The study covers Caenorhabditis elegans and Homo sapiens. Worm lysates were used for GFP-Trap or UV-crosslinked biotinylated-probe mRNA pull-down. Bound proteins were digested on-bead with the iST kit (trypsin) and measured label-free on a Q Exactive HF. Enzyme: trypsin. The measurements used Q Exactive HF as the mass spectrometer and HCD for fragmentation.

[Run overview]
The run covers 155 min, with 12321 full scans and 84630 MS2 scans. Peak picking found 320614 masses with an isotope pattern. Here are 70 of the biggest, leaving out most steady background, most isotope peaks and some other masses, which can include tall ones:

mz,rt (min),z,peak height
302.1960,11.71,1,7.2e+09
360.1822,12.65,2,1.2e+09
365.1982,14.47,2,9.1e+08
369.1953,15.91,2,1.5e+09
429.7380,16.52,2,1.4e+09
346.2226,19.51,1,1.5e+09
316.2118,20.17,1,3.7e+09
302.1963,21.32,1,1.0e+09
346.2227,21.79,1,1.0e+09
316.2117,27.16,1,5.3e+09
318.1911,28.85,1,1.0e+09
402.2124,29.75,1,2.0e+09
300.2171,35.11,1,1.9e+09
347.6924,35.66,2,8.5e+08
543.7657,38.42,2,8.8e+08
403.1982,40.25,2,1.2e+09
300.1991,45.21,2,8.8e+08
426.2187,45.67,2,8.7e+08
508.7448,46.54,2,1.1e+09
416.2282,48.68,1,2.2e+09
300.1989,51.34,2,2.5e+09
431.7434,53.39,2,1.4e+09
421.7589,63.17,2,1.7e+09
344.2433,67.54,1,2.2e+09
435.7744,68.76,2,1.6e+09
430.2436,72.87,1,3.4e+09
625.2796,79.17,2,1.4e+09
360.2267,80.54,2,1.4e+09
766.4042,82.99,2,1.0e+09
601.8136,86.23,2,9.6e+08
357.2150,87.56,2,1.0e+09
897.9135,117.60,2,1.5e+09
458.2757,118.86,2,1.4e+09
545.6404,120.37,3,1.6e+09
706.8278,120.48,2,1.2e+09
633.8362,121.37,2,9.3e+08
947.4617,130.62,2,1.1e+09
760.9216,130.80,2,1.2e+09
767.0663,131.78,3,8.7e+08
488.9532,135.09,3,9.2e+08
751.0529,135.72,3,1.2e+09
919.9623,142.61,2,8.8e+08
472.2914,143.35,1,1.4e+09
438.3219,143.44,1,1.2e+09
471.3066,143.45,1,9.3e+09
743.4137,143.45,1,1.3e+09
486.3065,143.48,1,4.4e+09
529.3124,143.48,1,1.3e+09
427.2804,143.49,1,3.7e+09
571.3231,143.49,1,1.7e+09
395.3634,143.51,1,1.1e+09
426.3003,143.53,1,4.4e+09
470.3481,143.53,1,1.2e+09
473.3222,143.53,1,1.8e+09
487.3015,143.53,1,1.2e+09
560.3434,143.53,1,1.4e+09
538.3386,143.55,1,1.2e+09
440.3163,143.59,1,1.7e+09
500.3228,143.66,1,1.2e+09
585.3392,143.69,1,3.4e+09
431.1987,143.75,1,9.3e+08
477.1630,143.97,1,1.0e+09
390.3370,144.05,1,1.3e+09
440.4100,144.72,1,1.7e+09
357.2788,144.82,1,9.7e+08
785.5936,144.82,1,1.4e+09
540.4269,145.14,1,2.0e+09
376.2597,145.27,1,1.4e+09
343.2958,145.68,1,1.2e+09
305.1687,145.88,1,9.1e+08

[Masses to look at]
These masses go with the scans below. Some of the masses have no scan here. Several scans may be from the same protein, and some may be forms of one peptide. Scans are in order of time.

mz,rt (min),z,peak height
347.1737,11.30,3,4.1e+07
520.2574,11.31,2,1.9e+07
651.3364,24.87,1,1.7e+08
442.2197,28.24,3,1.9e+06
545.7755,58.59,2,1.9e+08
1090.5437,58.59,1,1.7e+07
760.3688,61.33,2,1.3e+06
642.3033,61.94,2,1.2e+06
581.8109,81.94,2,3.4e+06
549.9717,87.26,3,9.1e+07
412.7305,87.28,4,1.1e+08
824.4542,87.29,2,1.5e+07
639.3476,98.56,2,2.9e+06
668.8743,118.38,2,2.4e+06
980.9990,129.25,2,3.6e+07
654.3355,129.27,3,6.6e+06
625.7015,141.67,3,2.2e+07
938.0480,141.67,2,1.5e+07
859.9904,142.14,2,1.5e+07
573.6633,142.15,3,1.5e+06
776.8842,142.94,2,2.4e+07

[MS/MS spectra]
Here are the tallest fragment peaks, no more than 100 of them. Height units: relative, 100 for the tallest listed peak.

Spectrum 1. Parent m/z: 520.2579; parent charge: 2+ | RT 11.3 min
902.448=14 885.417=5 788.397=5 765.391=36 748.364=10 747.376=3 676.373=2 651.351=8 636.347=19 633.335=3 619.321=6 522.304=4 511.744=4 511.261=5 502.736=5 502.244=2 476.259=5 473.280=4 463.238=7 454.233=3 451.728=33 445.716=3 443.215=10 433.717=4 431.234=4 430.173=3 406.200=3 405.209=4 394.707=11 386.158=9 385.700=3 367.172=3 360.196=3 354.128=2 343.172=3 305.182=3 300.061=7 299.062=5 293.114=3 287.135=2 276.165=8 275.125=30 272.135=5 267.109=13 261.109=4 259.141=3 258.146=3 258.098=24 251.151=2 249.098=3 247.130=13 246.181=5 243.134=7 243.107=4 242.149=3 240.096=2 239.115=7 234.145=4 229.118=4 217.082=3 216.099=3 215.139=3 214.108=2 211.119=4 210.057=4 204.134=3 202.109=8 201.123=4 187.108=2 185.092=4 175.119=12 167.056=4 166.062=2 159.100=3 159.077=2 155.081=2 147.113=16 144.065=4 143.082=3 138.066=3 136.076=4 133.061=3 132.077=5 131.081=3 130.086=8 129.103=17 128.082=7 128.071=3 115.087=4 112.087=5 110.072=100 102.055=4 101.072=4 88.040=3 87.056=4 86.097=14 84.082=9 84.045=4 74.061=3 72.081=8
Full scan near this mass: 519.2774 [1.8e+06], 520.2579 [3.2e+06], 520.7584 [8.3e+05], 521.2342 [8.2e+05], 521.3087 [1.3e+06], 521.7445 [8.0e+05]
Fragment matches: 84.045 [imm. E-18]; 86.097 [imm. L/I]; 87.056 [imm. N]; 102.055 [imm. E]; 110.072 [imm. H]; 112.087 [imm. R-17]; 133.061 [y1]; 136.076 [imm. Y]; 239.115 [internal HE-28]; 247.130 [a2]; 249.098 [internal HE-18]; 267.109 [internal HE]; 272.135 [y2-17]; 275.125 [b2]; 293.114 [internal EY]; 343.172 [y3-17]; 360.196 [y3]; 367.172 [b6-18^2+]; 386.158 [b3-18]; 406.200 [internal EYL]; 430.173 [internal HEY]; 443.215 [y7-17^2+]; 445.716 [b7-17^2+]; 451.728 [y7^2+]; 454.233 [b7^2+]; 473.280 [y4]; 511.744 [precursor-17^2+]; 619.321 [y5-17]; 636.347 [y5]; 747.376 [y6-18]; 748.364 [y6-17]; 765.391 [y6]; 885.417 [y7-17]; 902.448 [y7]
Sequence: HHEYLARN (confident)
Source protein: Small ribosomal subunit protein uS5 (rps-2, P51403)

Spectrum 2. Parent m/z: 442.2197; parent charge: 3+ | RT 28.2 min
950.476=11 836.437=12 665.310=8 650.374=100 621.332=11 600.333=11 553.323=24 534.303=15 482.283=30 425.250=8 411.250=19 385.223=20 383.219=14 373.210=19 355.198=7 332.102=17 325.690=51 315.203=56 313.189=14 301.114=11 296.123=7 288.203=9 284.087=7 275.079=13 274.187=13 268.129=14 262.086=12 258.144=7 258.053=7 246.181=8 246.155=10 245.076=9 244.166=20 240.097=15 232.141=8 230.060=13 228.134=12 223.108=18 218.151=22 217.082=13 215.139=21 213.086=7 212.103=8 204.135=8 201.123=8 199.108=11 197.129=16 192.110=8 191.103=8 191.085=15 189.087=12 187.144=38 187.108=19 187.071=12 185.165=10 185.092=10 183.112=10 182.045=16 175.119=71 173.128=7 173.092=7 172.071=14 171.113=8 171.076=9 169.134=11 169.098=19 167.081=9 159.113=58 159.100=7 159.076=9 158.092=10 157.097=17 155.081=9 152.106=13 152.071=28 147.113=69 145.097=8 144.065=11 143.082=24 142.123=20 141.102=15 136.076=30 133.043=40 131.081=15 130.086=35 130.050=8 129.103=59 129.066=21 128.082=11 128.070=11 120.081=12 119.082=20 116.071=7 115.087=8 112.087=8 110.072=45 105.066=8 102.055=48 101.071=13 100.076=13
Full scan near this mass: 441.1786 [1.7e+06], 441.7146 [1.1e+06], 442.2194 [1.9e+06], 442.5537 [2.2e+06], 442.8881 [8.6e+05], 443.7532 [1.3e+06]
Fragment matches: 102.055 [imm. E]; 110.072 [imm. H]; 112.087 [imm. R-17]; 133.043 [imm. C(cam)]; 158.092 [y1-17]; 175.119 [y1]; 187.144 [a2]; 197.129 [b2-18]; 215.139 [b2]; 274.187 [y2]; 301.114 [internal NGE]; 325.690 [y6^2+]; 332.102 [internal C(+57.02)NG]; 411.250 [y3]; 482.283 [y4]; 553.323 [y5]; 650.374 [y6]; 836.437 [y8]; 950.476 [y9]
Sequence: LTC(+57.02)NGEPAAHVR (confident)
Source protein: Transthyretin-like family protein (ttr-59, H2KYJ2)

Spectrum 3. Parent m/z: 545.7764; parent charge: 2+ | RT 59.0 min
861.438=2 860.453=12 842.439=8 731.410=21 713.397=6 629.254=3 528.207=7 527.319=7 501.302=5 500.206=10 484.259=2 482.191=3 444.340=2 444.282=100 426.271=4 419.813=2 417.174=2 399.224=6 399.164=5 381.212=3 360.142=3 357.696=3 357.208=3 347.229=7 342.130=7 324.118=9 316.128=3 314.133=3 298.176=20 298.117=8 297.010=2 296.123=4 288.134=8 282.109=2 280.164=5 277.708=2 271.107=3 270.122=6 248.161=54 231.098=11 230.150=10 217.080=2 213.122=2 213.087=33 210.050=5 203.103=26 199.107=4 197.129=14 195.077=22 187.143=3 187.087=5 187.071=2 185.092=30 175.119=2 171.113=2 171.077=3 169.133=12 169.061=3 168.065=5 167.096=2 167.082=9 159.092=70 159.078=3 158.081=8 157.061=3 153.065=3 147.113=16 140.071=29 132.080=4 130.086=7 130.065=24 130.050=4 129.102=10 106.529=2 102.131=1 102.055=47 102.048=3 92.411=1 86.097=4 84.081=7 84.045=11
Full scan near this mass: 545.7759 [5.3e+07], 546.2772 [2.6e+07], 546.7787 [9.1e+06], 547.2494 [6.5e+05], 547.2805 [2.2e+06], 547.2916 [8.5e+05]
Fragment matches: 84.045 [imm. E-18]; 84.081 [imm. K-17]; 102.055 [a1]; 129.102 [y1-18]; 130.086 [y1-17]; 147.113 [y1]; 159.092 [imm. W]; 169.133 [internal PV-28]; 171.113 [internal TP-28]; 197.129 [internal PV]; 199.107 [internal TP]; 203.103 [a2]; 213.087 [b2-18]; 230.150 [y2-18]; 231.098 [b2]; 248.161 [y2]; 270.122 [internal WT-18]; 280.164 [internal TPV-18]; 288.134 [internal WT]; 298.117 [internal EW-18]; 298.176 [internal TPV]; 316.128 [internal EW]; 342.130 [b3-18]; 347.229 [y3]; 357.696 [y6-17^2+]; 360.142 [b3]; 399.164 [internal TEW-18]; 399.224 [internal TPVT]; 417.174 [internal TEW]; 426.271 [y4-18]; 444.282 [y4]; 484.259 [internal WTPV]; 527.319 [y5-18]; 528.207 [b4-18]; 629.254 [b5-18]; 713.397 [y6-18]; 731.410 [y6]; 842.439 [y7-18]; 860.453 [y7]
Sequence: ETEWTPVTK (confident)
Source protein: Small ribosomal subunit protein uS5 (rps-2, P51403)

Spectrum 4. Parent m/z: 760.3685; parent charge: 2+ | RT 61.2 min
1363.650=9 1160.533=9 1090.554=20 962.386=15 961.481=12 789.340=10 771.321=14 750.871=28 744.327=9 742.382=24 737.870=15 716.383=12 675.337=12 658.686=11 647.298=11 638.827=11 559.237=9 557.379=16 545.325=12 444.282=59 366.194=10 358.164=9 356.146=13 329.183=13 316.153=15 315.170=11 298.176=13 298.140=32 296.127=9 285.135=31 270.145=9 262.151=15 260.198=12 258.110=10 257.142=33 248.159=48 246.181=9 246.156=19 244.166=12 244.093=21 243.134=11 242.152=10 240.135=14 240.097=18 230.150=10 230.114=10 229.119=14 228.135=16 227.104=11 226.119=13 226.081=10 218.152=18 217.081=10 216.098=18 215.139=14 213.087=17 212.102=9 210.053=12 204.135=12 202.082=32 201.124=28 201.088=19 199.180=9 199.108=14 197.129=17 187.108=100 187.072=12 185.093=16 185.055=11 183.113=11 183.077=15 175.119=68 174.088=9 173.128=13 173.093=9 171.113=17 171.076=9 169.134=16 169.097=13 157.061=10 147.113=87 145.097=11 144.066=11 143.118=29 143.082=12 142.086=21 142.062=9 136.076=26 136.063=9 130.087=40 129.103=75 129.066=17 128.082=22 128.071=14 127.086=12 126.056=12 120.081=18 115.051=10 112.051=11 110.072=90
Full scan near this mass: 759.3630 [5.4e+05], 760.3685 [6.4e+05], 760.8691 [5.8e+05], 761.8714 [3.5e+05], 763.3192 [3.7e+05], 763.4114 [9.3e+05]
Against scan 3, this peptide measures about 429.18 Da heavier. Shared peaks include scan 3's y1, y2 and y4. Shifted by that mass: scan 3's b3 to 789.340 (b7 here).
Fragment matches: 115.051 [b2]; 129.103 [y1-18]; 130.087 [y1-17]; 147.113 [y1]; 216.098 [a3]; 226.081 [b3-18]; 230.150 [y2-18]; 244.093 [b3]; 248.159 [y2]; 298.176 [internal TPV]; 444.282 [y4]; 545.325 [y5]; 559.237 [b5]; 638.827 [y10^2+]; 771.321 [b7-18]; 789.340 [b7]; 961.481 [y8]; 1090.554 [y9]
Sequence: GGEK(+58.01)ETEWTPVTK (likely)
Source protein: Small ribosomal subunit protein uS5 (rps-2, P51403), if the peptide is right

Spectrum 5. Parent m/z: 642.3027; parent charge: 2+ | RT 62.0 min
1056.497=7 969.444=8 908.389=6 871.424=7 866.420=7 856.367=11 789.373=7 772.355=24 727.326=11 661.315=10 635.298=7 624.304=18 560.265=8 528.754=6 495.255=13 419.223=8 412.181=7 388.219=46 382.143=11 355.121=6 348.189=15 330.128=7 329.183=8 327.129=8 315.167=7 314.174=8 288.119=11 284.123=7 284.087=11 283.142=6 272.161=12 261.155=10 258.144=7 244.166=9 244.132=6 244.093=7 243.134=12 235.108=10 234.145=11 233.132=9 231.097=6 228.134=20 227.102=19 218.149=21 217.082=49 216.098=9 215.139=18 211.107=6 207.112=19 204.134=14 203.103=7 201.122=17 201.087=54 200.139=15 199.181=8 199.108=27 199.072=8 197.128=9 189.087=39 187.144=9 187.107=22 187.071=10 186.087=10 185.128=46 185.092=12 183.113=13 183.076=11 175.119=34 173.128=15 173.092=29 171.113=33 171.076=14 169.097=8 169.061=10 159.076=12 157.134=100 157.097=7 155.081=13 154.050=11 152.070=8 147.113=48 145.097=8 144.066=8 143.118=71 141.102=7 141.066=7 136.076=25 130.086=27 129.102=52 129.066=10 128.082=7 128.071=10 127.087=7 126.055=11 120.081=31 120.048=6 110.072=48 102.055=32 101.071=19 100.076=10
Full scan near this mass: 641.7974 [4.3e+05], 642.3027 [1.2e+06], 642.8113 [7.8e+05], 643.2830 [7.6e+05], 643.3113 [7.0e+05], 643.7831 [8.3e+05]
Fragment matches: 101.071 [imm. Q]; 120.081 [imm. F]; 129.102 [y1-18]; 130.086 [y1-17]; 147.113 [y1]; 187.107 [y2-17]; 204.134 [y2]; 207.112 [a2]; 235.108 [b2]; 382.143 [b3]; 388.219 [y4]; 560.265 [y6]; 661.315 [y7]; 789.373 [y8]
Sequence: SFM(+15.99)IQTGDPSGK (confident)
Source protein: peptidylprolyl isomerase (cyn-15, Q9U1Q3)

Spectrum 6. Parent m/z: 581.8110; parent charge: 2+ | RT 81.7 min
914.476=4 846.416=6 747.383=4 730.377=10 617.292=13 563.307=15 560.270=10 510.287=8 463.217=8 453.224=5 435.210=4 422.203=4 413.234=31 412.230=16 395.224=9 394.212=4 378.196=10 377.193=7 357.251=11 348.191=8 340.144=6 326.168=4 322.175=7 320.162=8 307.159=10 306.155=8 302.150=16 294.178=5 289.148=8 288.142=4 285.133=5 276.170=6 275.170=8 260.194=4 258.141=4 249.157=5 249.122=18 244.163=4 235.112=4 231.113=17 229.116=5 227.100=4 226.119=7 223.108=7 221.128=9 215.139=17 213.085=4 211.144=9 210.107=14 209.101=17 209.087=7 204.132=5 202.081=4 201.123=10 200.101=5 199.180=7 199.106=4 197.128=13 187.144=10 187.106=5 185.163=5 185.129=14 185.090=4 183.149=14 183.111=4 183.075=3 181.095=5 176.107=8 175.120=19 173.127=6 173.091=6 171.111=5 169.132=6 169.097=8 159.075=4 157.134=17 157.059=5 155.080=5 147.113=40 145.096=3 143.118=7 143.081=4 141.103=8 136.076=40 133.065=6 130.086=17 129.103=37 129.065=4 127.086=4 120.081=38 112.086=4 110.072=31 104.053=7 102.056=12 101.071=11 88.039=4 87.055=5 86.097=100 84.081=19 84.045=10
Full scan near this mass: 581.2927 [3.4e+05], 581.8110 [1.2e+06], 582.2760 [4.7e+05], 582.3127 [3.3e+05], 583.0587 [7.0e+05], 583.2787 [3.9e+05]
Fragment matches: no assignments
Sequence: unidentified

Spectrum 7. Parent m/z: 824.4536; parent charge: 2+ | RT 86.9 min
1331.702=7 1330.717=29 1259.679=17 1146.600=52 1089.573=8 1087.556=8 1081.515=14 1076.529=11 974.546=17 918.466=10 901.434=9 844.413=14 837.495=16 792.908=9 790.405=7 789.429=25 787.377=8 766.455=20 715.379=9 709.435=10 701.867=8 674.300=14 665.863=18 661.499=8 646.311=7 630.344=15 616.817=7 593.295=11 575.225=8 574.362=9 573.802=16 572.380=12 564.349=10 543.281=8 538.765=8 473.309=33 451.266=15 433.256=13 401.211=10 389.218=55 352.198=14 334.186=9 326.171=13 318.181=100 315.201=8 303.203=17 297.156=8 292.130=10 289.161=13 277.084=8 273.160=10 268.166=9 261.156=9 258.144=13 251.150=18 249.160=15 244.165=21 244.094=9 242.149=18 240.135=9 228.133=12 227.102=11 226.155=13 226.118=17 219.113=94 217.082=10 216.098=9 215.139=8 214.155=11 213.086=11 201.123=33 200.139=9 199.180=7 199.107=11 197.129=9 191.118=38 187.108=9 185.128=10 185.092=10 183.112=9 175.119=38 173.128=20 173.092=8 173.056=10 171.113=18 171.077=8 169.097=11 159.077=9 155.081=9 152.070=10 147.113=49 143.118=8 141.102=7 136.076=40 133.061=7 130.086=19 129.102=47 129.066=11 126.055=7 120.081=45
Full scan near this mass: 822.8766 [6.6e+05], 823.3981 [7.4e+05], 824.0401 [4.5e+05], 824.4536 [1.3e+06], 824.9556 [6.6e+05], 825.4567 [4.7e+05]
Fragment matches: 120.081 [imm. F]; 129.066 [internal AG]; 129.102 [y1-18]; 130.086 [y1-17]; 143.118 [internal VA-28]; 147.113 [y1]; 171.113 [internal VA]; 173.056 [internal GD]; 185.128 [internal AI]; 191.118 [a2]; 219.113 [b2]; 228.133 [internal GLG]; 242.149 [internal AIG]; 303.203 [y3]; 318.181 [b3]; 389.218 [b4]; 473.309 [y5]; 538.765 [b11^2+]; 572.380 [y6]; 573.802 [y12^2+]; 616.817 [b13^2+]; 630.344 [y13^2+]; 665.863 [y14^2+]; 701.867 [b15^2+]; 709.435 [y7]; 766.455 [y8]; 837.495 [y9]; 974.546 [y10]; 1076.529 [b11]; 1089.573 [y11]; 1146.600 [y12]; 1259.679 [y13]; 1330.717 [y14]
Sequence: AFVAIGDHAGHVGLGVK (confident)
Source protein: Small ribosomal subunit protein uS5 (rps-2, P51403)

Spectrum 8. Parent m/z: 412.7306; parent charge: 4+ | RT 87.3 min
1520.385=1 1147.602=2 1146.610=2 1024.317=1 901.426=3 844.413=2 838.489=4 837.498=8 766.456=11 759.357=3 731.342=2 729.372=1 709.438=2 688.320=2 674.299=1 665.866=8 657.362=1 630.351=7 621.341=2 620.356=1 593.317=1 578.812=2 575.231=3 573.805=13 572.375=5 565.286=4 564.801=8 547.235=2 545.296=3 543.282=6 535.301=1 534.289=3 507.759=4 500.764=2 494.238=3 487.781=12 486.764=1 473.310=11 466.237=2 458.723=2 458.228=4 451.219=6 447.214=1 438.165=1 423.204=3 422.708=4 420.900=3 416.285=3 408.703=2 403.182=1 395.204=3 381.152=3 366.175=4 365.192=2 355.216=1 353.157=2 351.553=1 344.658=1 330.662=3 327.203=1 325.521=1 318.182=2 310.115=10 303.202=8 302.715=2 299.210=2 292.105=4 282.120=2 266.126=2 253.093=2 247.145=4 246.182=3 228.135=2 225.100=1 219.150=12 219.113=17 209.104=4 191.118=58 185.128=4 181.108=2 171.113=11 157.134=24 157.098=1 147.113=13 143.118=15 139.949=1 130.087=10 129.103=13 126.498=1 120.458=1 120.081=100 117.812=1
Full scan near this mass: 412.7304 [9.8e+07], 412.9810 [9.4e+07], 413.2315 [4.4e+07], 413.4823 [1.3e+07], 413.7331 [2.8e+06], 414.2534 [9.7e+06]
Same neutral mass as scan 7, at another charge and at about the same time. Shared peaks include scan 7's y6, y7, y8, y9, y12, y12^2+, y13^2+ and y14^2+.
Fragment matches: 120.081 [imm. F]; 129.103 [y1-18]; 130.087 [y1-17]; 143.118 [internal VA-28]; 147.113 [y1]; 157.098 [internal VG]; 157.134 [internal AI-28]; 171.113 [internal VA]; 181.108 [internal HA-28]; 185.128 [internal AI]; 191.118 [a2]; 209.104 [internal HA]; 219.113 [b2]; 219.150 [internal FV-28]; 225.100 [internal DH-28]; 228.135 [internal GLG]; 246.182 [y2]; 247.145 [internal FV]; 253.093 [internal DH]; 266.126 [internal HAG]; 303.202 [y3]; 310.115 [internal GDH]; 318.182 [b3]; 325.521 [y10^3+]; 327.203 [internal VGLG]; 355.216 [y7^2+]; 365.192 [internal AGHV]; 381.152 [internal GDHA]; 403.182 [internal HAGH]; 416.285 [y4]; 473.310 [y5]; 487.781 [y10^2+]; 545.296 [y11^2+]; 564.801 [y12-18^2+]; 565.286 [y12-17^2+]; 572.375 [y6]; 573.805 [y12^2+]; 621.341 [y13-18^2+]; 630.351 [y13^2+]; 657.362 [y14-17^2+]; 665.866 [y14^2+]; 709.438 [y7]; 766.456 [y8]; 837.498 [y9]; 1146.610 [y12]
Sequence: AFVAIGDHAGHVGLGVK (confident)
Source protein: Small ribosomal subunit protein uS5 (rps-2, P51403)

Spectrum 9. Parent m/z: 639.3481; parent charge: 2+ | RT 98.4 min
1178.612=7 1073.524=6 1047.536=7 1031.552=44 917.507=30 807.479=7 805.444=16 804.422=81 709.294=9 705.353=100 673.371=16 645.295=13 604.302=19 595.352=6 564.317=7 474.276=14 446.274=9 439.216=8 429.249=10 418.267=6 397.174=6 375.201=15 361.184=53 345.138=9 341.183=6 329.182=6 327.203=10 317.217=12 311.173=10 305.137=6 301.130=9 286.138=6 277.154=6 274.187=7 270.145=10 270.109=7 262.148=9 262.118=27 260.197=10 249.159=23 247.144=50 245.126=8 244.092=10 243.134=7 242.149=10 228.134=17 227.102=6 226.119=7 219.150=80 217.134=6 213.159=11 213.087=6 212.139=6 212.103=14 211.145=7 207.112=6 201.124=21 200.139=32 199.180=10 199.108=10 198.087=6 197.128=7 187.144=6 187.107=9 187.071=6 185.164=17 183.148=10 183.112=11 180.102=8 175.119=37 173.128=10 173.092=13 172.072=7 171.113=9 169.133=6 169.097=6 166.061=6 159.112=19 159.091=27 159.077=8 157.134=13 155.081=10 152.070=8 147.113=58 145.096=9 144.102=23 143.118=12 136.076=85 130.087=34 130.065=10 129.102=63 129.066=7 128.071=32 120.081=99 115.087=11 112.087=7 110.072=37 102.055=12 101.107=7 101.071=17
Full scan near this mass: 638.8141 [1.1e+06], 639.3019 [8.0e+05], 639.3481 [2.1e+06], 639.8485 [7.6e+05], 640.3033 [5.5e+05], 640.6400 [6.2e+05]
Fragment matches: 102.055 [imm. E]; 112.087 [imm. R-17]; 120.081 [imm. F]; 175.119 [y1]; 219.150 [a2]; 245.126 [y2-17]; 247.144 [b2]; 262.148 [y2]; 327.203 [internal NLV]; 345.138 [internal TNE]; 361.184 [b3]; 375.201 [internal FNL]; 446.274 [a4]; 474.276 [b4]; 604.302 [y5]; 705.353 [y6]; 804.422 [y7]; 917.507 [y8]; 1031.552 [y9]; 1178.612 [y10]
Sequence: VFNLVTNEVSR (confident)
Source protein: peptidylprolyl isomerase (cyn-15, Q9U1Q3)

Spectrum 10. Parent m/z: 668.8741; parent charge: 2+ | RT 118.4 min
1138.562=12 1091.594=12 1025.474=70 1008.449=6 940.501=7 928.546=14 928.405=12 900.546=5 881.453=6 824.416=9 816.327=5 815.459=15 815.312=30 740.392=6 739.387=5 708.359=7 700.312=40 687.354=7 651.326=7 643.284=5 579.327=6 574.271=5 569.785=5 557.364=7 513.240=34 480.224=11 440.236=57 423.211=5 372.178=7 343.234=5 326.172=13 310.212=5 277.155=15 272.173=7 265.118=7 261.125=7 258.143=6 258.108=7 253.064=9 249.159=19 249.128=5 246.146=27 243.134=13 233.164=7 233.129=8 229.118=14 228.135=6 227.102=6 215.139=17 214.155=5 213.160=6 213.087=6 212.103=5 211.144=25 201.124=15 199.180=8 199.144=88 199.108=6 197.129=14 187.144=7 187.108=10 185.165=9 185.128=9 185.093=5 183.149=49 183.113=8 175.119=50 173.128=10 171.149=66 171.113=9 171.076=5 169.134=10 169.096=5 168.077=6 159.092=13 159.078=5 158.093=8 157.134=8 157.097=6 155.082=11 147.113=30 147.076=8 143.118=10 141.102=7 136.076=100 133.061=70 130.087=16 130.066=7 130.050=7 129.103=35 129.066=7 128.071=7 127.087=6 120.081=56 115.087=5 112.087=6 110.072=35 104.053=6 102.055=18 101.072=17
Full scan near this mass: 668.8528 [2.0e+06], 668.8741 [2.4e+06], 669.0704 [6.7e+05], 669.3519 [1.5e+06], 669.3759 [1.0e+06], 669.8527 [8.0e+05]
Fragment matches: 102.055 [imm. E]; 133.061 [y1]; 136.076 [imm. Y]; 228.135 [y2-18]; 229.118 [y2-17]; 246.146 [y2]; 343.234 [b3]; 557.364 [b5]; 651.326 [y5]; 815.459 [b7]; 900.546 [a8]; 928.546 [b8]; 1091.594 [b9]
Sequence: KITTLEEIYLN (probable)
Source protein: Small ribosomal subunit protein uS5 (rps-2, P51403)

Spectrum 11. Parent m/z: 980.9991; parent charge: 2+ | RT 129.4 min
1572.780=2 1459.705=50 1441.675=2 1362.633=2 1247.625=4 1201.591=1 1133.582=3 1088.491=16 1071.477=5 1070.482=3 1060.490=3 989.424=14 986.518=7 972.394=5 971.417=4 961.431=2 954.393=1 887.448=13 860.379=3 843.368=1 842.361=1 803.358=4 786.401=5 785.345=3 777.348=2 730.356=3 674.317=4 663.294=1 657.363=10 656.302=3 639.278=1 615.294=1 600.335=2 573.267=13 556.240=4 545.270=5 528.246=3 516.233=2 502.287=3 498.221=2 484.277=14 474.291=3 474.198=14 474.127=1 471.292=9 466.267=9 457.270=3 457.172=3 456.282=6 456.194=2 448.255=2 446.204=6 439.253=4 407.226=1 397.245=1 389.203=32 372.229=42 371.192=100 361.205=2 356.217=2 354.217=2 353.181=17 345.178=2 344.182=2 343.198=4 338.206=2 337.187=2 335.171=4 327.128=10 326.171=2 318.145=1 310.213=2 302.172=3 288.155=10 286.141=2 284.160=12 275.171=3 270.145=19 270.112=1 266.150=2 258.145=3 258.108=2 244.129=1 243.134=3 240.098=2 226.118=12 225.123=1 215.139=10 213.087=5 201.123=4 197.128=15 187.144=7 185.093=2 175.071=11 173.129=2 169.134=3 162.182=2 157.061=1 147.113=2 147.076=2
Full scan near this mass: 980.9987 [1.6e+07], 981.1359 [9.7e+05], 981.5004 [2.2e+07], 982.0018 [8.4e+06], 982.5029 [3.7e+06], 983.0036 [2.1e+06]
Fragment matches: 147.076 [a2]; 147.113 [y1]; 157.061 [b2-18]; 169.134 [internal VP-28]; 173.129 [internal SL-28]; 175.071 [b2]; 185.093 [internal PD-28]; 187.144 [internal LT-28]; 197.128 [internal VP]; 201.123 [internal SL]; 213.087 [internal PD]; 215.139 [internal LT]; 226.118 [internal PQ]; 258.145 [y2-17]; 270.145 [b3-18]; 275.171 [y2]; 284.160 [internal SLT-18]; 286.141 [internal GEV]; 288.155 [b3]; 302.172 [internal SLT]; 326.171 [internal IPD]; 327.128 [internal PDN]; 371.192 [b4-18]; 389.203 [b4]; 471.292 [y4]; 474.198 [internal PDNF]; 474.291 [a5]; 484.277 [b5-18]; 502.287 [b5]; 573.267 [internal PDNFV]; 600.335 [y5]; 674.317 [internal PDNFVT]; 730.356 [y13^2+]; 786.401 [y7]; 887.448 [y8]; 986.518 [y9]; 1133.582 [y10]; 1247.625 [y11]; 1459.705 [y13]; 1572.780 [y14]
Sequence: SSLTIPDNFVTEGEVPQK (confident)
Source protein: Transthyretin-like family protein (ttr-59, H2KYJ2)

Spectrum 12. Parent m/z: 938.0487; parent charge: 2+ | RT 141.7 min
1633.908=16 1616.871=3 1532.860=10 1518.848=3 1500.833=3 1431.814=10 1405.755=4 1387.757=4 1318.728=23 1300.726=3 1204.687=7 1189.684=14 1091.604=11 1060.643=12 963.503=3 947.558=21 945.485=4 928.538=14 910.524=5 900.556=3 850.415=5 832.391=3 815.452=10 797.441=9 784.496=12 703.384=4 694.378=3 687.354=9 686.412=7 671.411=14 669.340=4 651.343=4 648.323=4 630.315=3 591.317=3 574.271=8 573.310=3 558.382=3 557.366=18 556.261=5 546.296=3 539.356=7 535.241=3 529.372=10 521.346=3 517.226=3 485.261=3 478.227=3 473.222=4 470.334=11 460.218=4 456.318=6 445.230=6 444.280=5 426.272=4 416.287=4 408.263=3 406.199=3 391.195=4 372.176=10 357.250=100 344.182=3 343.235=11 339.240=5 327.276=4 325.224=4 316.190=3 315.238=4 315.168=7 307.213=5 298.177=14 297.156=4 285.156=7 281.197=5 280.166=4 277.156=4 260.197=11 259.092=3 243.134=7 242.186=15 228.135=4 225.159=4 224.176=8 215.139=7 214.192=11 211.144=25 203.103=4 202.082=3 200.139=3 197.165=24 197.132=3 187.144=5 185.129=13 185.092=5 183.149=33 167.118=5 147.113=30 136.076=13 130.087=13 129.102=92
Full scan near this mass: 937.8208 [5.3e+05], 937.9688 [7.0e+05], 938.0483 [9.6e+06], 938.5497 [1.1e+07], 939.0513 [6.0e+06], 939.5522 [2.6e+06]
Compared with scan 10, this peptide measures about 538.35 Da heavier. Recurring here: scan 10's b3, b5, b7, b8 and b9. Shifted by that mass: that scan's y1 to 671.411 (y6 here), y2 to 784.496 (y7 here), y5 to 1189.684 (y10 here).
Fragment matches: 129.102 [y1-18]; 130.087 [y1-17]; 136.076 [imm. Y]; 147.113 [y1]; 183.149 [internal LP-28]; 185.092 [internal TT-18]; 187.144 [internal IT-28]; 200.139 [internal LN-28]; 202.082 [internal NS]; 203.103 [internal TT]; 211.144 [internal LP]; 214.192 [a2]; 215.139 [internal IT]; 224.176 [b2-18]; 225.159 [b2-17]; 228.135 [internal LN]; 242.186 [b2]; 243.134 [internal LE]; 259.092 [internal EE]; 260.197 [y2]; 277.156 [internal IY]; 280.166 [internal SLP-18]; 297.156 [internal LNS-18]; 298.177 [internal SLP]; 315.168 [internal LNS]; 315.238 [a3]; 325.224 [b3-18]; 339.240 [y3-18]; 343.235 [b3]; 344.182 [internal TLE]; 357.250 [y3]; 372.176 [internal LEE]; 406.199 [internal EIY]; 416.287 [a4]; 426.272 [b4-18]; 444.280 [b4]; 445.230 [internal TTLE]; 470.334 [y4]; 473.222 [internal TLEE]; 478.227 [internal YLNS]; 485.261 [internal LEEI]; 529.372 [a5]; 535.241 [internal EEIY]; 539.356 [b5-18]; 557.366 [b5]; 671.411 [y6]; 686.412 [b6]; 694.378 [b12-18^2+]; 703.384 [b12^2+]; 784.496 [y7]; 797.441 [b7-18]; 815.452 [b7]; 910.524 [b8-18]; 928.538 [b8]; 947.558 [y8]; 1060.643 [y9]; 1091.604 [b9]; 1189.684 [y10]; 1204.687 [b10]; 1300.726 [b11-18]; 1318.728 [b11]; 1387.757 [b12-18]; 1405.755 [b12]; 1431.814 [y12]; 1500.833 [b13-18]; 1518.848 [b13]; 1532.860 [y13]; 1616.871 [y14-17]; 1633.908 [y14]
Sequence: KITTLEEIYLNSLPIK (confident)
Source protein: Small ribosomal subunit protein uS5 (rps-2, P51403)

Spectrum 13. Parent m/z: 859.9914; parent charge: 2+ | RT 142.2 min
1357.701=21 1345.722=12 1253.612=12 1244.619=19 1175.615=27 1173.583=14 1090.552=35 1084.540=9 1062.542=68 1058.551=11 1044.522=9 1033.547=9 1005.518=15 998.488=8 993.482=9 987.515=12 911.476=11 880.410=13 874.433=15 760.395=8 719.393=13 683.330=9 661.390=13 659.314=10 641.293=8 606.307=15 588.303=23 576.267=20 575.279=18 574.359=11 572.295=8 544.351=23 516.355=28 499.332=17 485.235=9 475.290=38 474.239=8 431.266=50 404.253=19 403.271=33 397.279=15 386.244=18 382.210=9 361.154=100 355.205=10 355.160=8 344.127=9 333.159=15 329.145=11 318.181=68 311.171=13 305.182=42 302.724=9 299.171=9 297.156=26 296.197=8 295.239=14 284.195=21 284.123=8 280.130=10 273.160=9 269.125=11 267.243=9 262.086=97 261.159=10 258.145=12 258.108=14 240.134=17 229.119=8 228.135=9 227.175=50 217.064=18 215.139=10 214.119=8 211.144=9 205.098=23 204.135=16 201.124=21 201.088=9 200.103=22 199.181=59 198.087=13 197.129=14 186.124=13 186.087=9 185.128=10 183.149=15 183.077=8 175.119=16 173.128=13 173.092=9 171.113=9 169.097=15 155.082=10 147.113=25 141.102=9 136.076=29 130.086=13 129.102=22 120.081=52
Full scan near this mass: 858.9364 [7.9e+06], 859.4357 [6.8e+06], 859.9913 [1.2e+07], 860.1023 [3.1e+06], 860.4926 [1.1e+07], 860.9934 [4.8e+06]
Fragment matches: 120.081 [imm. F]; 129.102 [y1-18]; 130.086 [y1-17]; 147.113 [y1]; 186.124 [y2-18]; 199.181 [a2]; 204.135 [y2]; 227.175 [b2]; 240.134 [internal IGS-18]; 258.145 [internal IGS]; 284.195 [internal GLI]; 305.182 [y3]; 318.181 [internal LFG]; 386.244 [y4-18]; 403.271 [a4]; 404.253 [y4]; 431.266 [b4]; 475.290 [y5]; 516.355 [a5]; 544.351 [b5]; 574.359 [y6]; 661.390 [y7]; 987.515 [y10-18]; 1005.518 [y10]; 1044.522 [y11-18]; 1062.542 [y11]; 1175.615 [y12]; 1345.722 [y14]
Sequence: LLFGLIGSEQSVAVTGK (confident)
Source protein: Transthyretin-like family protein (ttr-59, H2KYJ2)

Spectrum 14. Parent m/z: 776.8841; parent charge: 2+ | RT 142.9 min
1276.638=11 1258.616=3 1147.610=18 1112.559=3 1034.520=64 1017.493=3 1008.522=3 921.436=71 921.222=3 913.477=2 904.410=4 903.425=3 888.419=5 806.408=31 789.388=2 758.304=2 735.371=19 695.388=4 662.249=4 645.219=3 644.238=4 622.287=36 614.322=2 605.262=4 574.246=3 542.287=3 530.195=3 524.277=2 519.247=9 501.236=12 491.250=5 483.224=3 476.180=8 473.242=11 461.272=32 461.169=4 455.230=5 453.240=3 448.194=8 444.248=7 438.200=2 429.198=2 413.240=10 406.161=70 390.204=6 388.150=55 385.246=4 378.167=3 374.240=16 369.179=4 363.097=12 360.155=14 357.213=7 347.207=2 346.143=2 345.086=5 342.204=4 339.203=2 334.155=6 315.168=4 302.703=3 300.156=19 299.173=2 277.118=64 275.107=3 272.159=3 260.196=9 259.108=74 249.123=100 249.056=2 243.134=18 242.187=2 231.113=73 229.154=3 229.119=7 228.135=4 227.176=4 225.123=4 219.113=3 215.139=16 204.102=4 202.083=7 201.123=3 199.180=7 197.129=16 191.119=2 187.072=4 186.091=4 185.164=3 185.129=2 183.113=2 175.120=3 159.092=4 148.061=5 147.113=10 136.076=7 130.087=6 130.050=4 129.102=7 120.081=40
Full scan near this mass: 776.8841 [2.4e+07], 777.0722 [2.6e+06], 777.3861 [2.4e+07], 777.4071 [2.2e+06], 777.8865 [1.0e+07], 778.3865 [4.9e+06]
Fragment matches: 120.081 [imm. F]; 129.102 [y1-18]; 130.087 [y1-17]; 147.113 [y1]; 185.129 [internal AL]; 187.072 [internal DA]; 199.180 [internal II-28]; 201.123 [internal ID-28]; 215.139 [internal EI-28]; 225.123 [internal EI-18]; 227.176 [internal II]; 229.119 [internal ID]; 242.187 [y2-18]; 243.134 [internal EI]; 249.123 [a2]; 259.108 [b2-18]; 260.196 [y2]; 277.118 [b2]; 300.156 [internal IDA]; 342.204 [internal IID]; 345.086 [internal C(+57.02)SN(+0.98)-18]; 357.213 [y3-18]; 363.097 [internal C(+57.02)SN(+0.98)]; 378.167 [a3]; 388.150 [b3-18]; 390.204 [internal FEI]; 406.161 [b3]; 413.240 [internal IIDA]; 444.248 [y4-18]; 476.180 [internal LC(+57.02)SN(+0.98)]; 491.250 [a4]; 501.236 [b4-18]; 519.247 [b4]; 605.262 [y5-17]; 614.322 [b5-18]; 622.287 [y5]; 735.371 [y6]; 789.388 [y7-17]; 806.408 [y7]; 903.425 [y8-18]; 904.410 [y8-17]; 921.436 [y8]; 1017.493 [y9-17]; 1034.520 [y9]; 1147.610 [y10]; 1276.638 [y11]
Sequence: EFEIIDALC(+57.02)SN(+0.98)LK (unlikely)
Source protein: Small ribosomal subunit protein uS5 (rps-2, P51403), if the peptide is right

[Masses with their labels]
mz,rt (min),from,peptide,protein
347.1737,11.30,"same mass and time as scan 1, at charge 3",HHEYLARN,rps-2
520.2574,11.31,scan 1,HHEYLARN,rps-2
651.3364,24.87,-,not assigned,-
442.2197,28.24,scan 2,LTC(+57.02)NGEPAAHVR,ttr-59
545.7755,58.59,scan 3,ETEWTPVTK,rps-2
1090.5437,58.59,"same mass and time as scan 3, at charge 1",ETEWTPVTK,rps-2
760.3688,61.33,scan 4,GGEK(+58.01)ETEWTPVTK (uncertain),"rps-2, if the peptide is right"
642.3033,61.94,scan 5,SFM(+15.99)IQTGDPSGK,cyn-15
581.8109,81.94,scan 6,not assigned,-
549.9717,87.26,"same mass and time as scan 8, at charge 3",AFVAIGDHAGHVGLGVK,rps-2
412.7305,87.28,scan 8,AFVAIGDHAGHVGLGVK,rps-2
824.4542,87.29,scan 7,AFVAIGDHAGHVGLGVK,rps-2
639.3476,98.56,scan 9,VFNLVTNEVSR,cyn-15
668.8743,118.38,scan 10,KITTLEEIYLN,rps-2
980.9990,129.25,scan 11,SSLTIPDNFVTEGEVPQK,ttr-59
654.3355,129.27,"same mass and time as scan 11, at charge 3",SSLTIPDNFVTEGEVPQK,ttr-59
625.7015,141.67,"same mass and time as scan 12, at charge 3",KITTLEEIYLNSLPIK,rps-2
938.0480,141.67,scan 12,KITTLEEIYLNSLPIK,rps-2
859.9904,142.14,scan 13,LLFGLIGSEQSVAVTGK,ttr-59
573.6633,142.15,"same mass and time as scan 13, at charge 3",LLFGLIGSEQSVAVTGK,ttr-59
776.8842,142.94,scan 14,EFEIIDALC(+57.02)SN(+0.98)LK (only a guess),"rps-2, if the peptide is right"

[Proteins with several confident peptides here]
- Scans 1, 3, 7, 8, 10 and 12: 5 peptides of Small ribosomal subunit protein uS5 (rps-2, P51403). These scans cover residues 54-62, 71-86, 122-138 and 265-272 of its 272 residues. Scans 4 and 14 may belong here too.
- Scans 2, 11 and 13: 3 peptides of Transthyretin-like family protein (ttr-59, H2KYJ2). These scans cover residues 20-48 and 105-122 of its 144 residues.
- Scans 5 and 9: 2 peptides of peptidylprolyl isomerase (cyn-15, Q9U1Q3). These scans cover residues 351-361 and 521-532 of its 629 residues.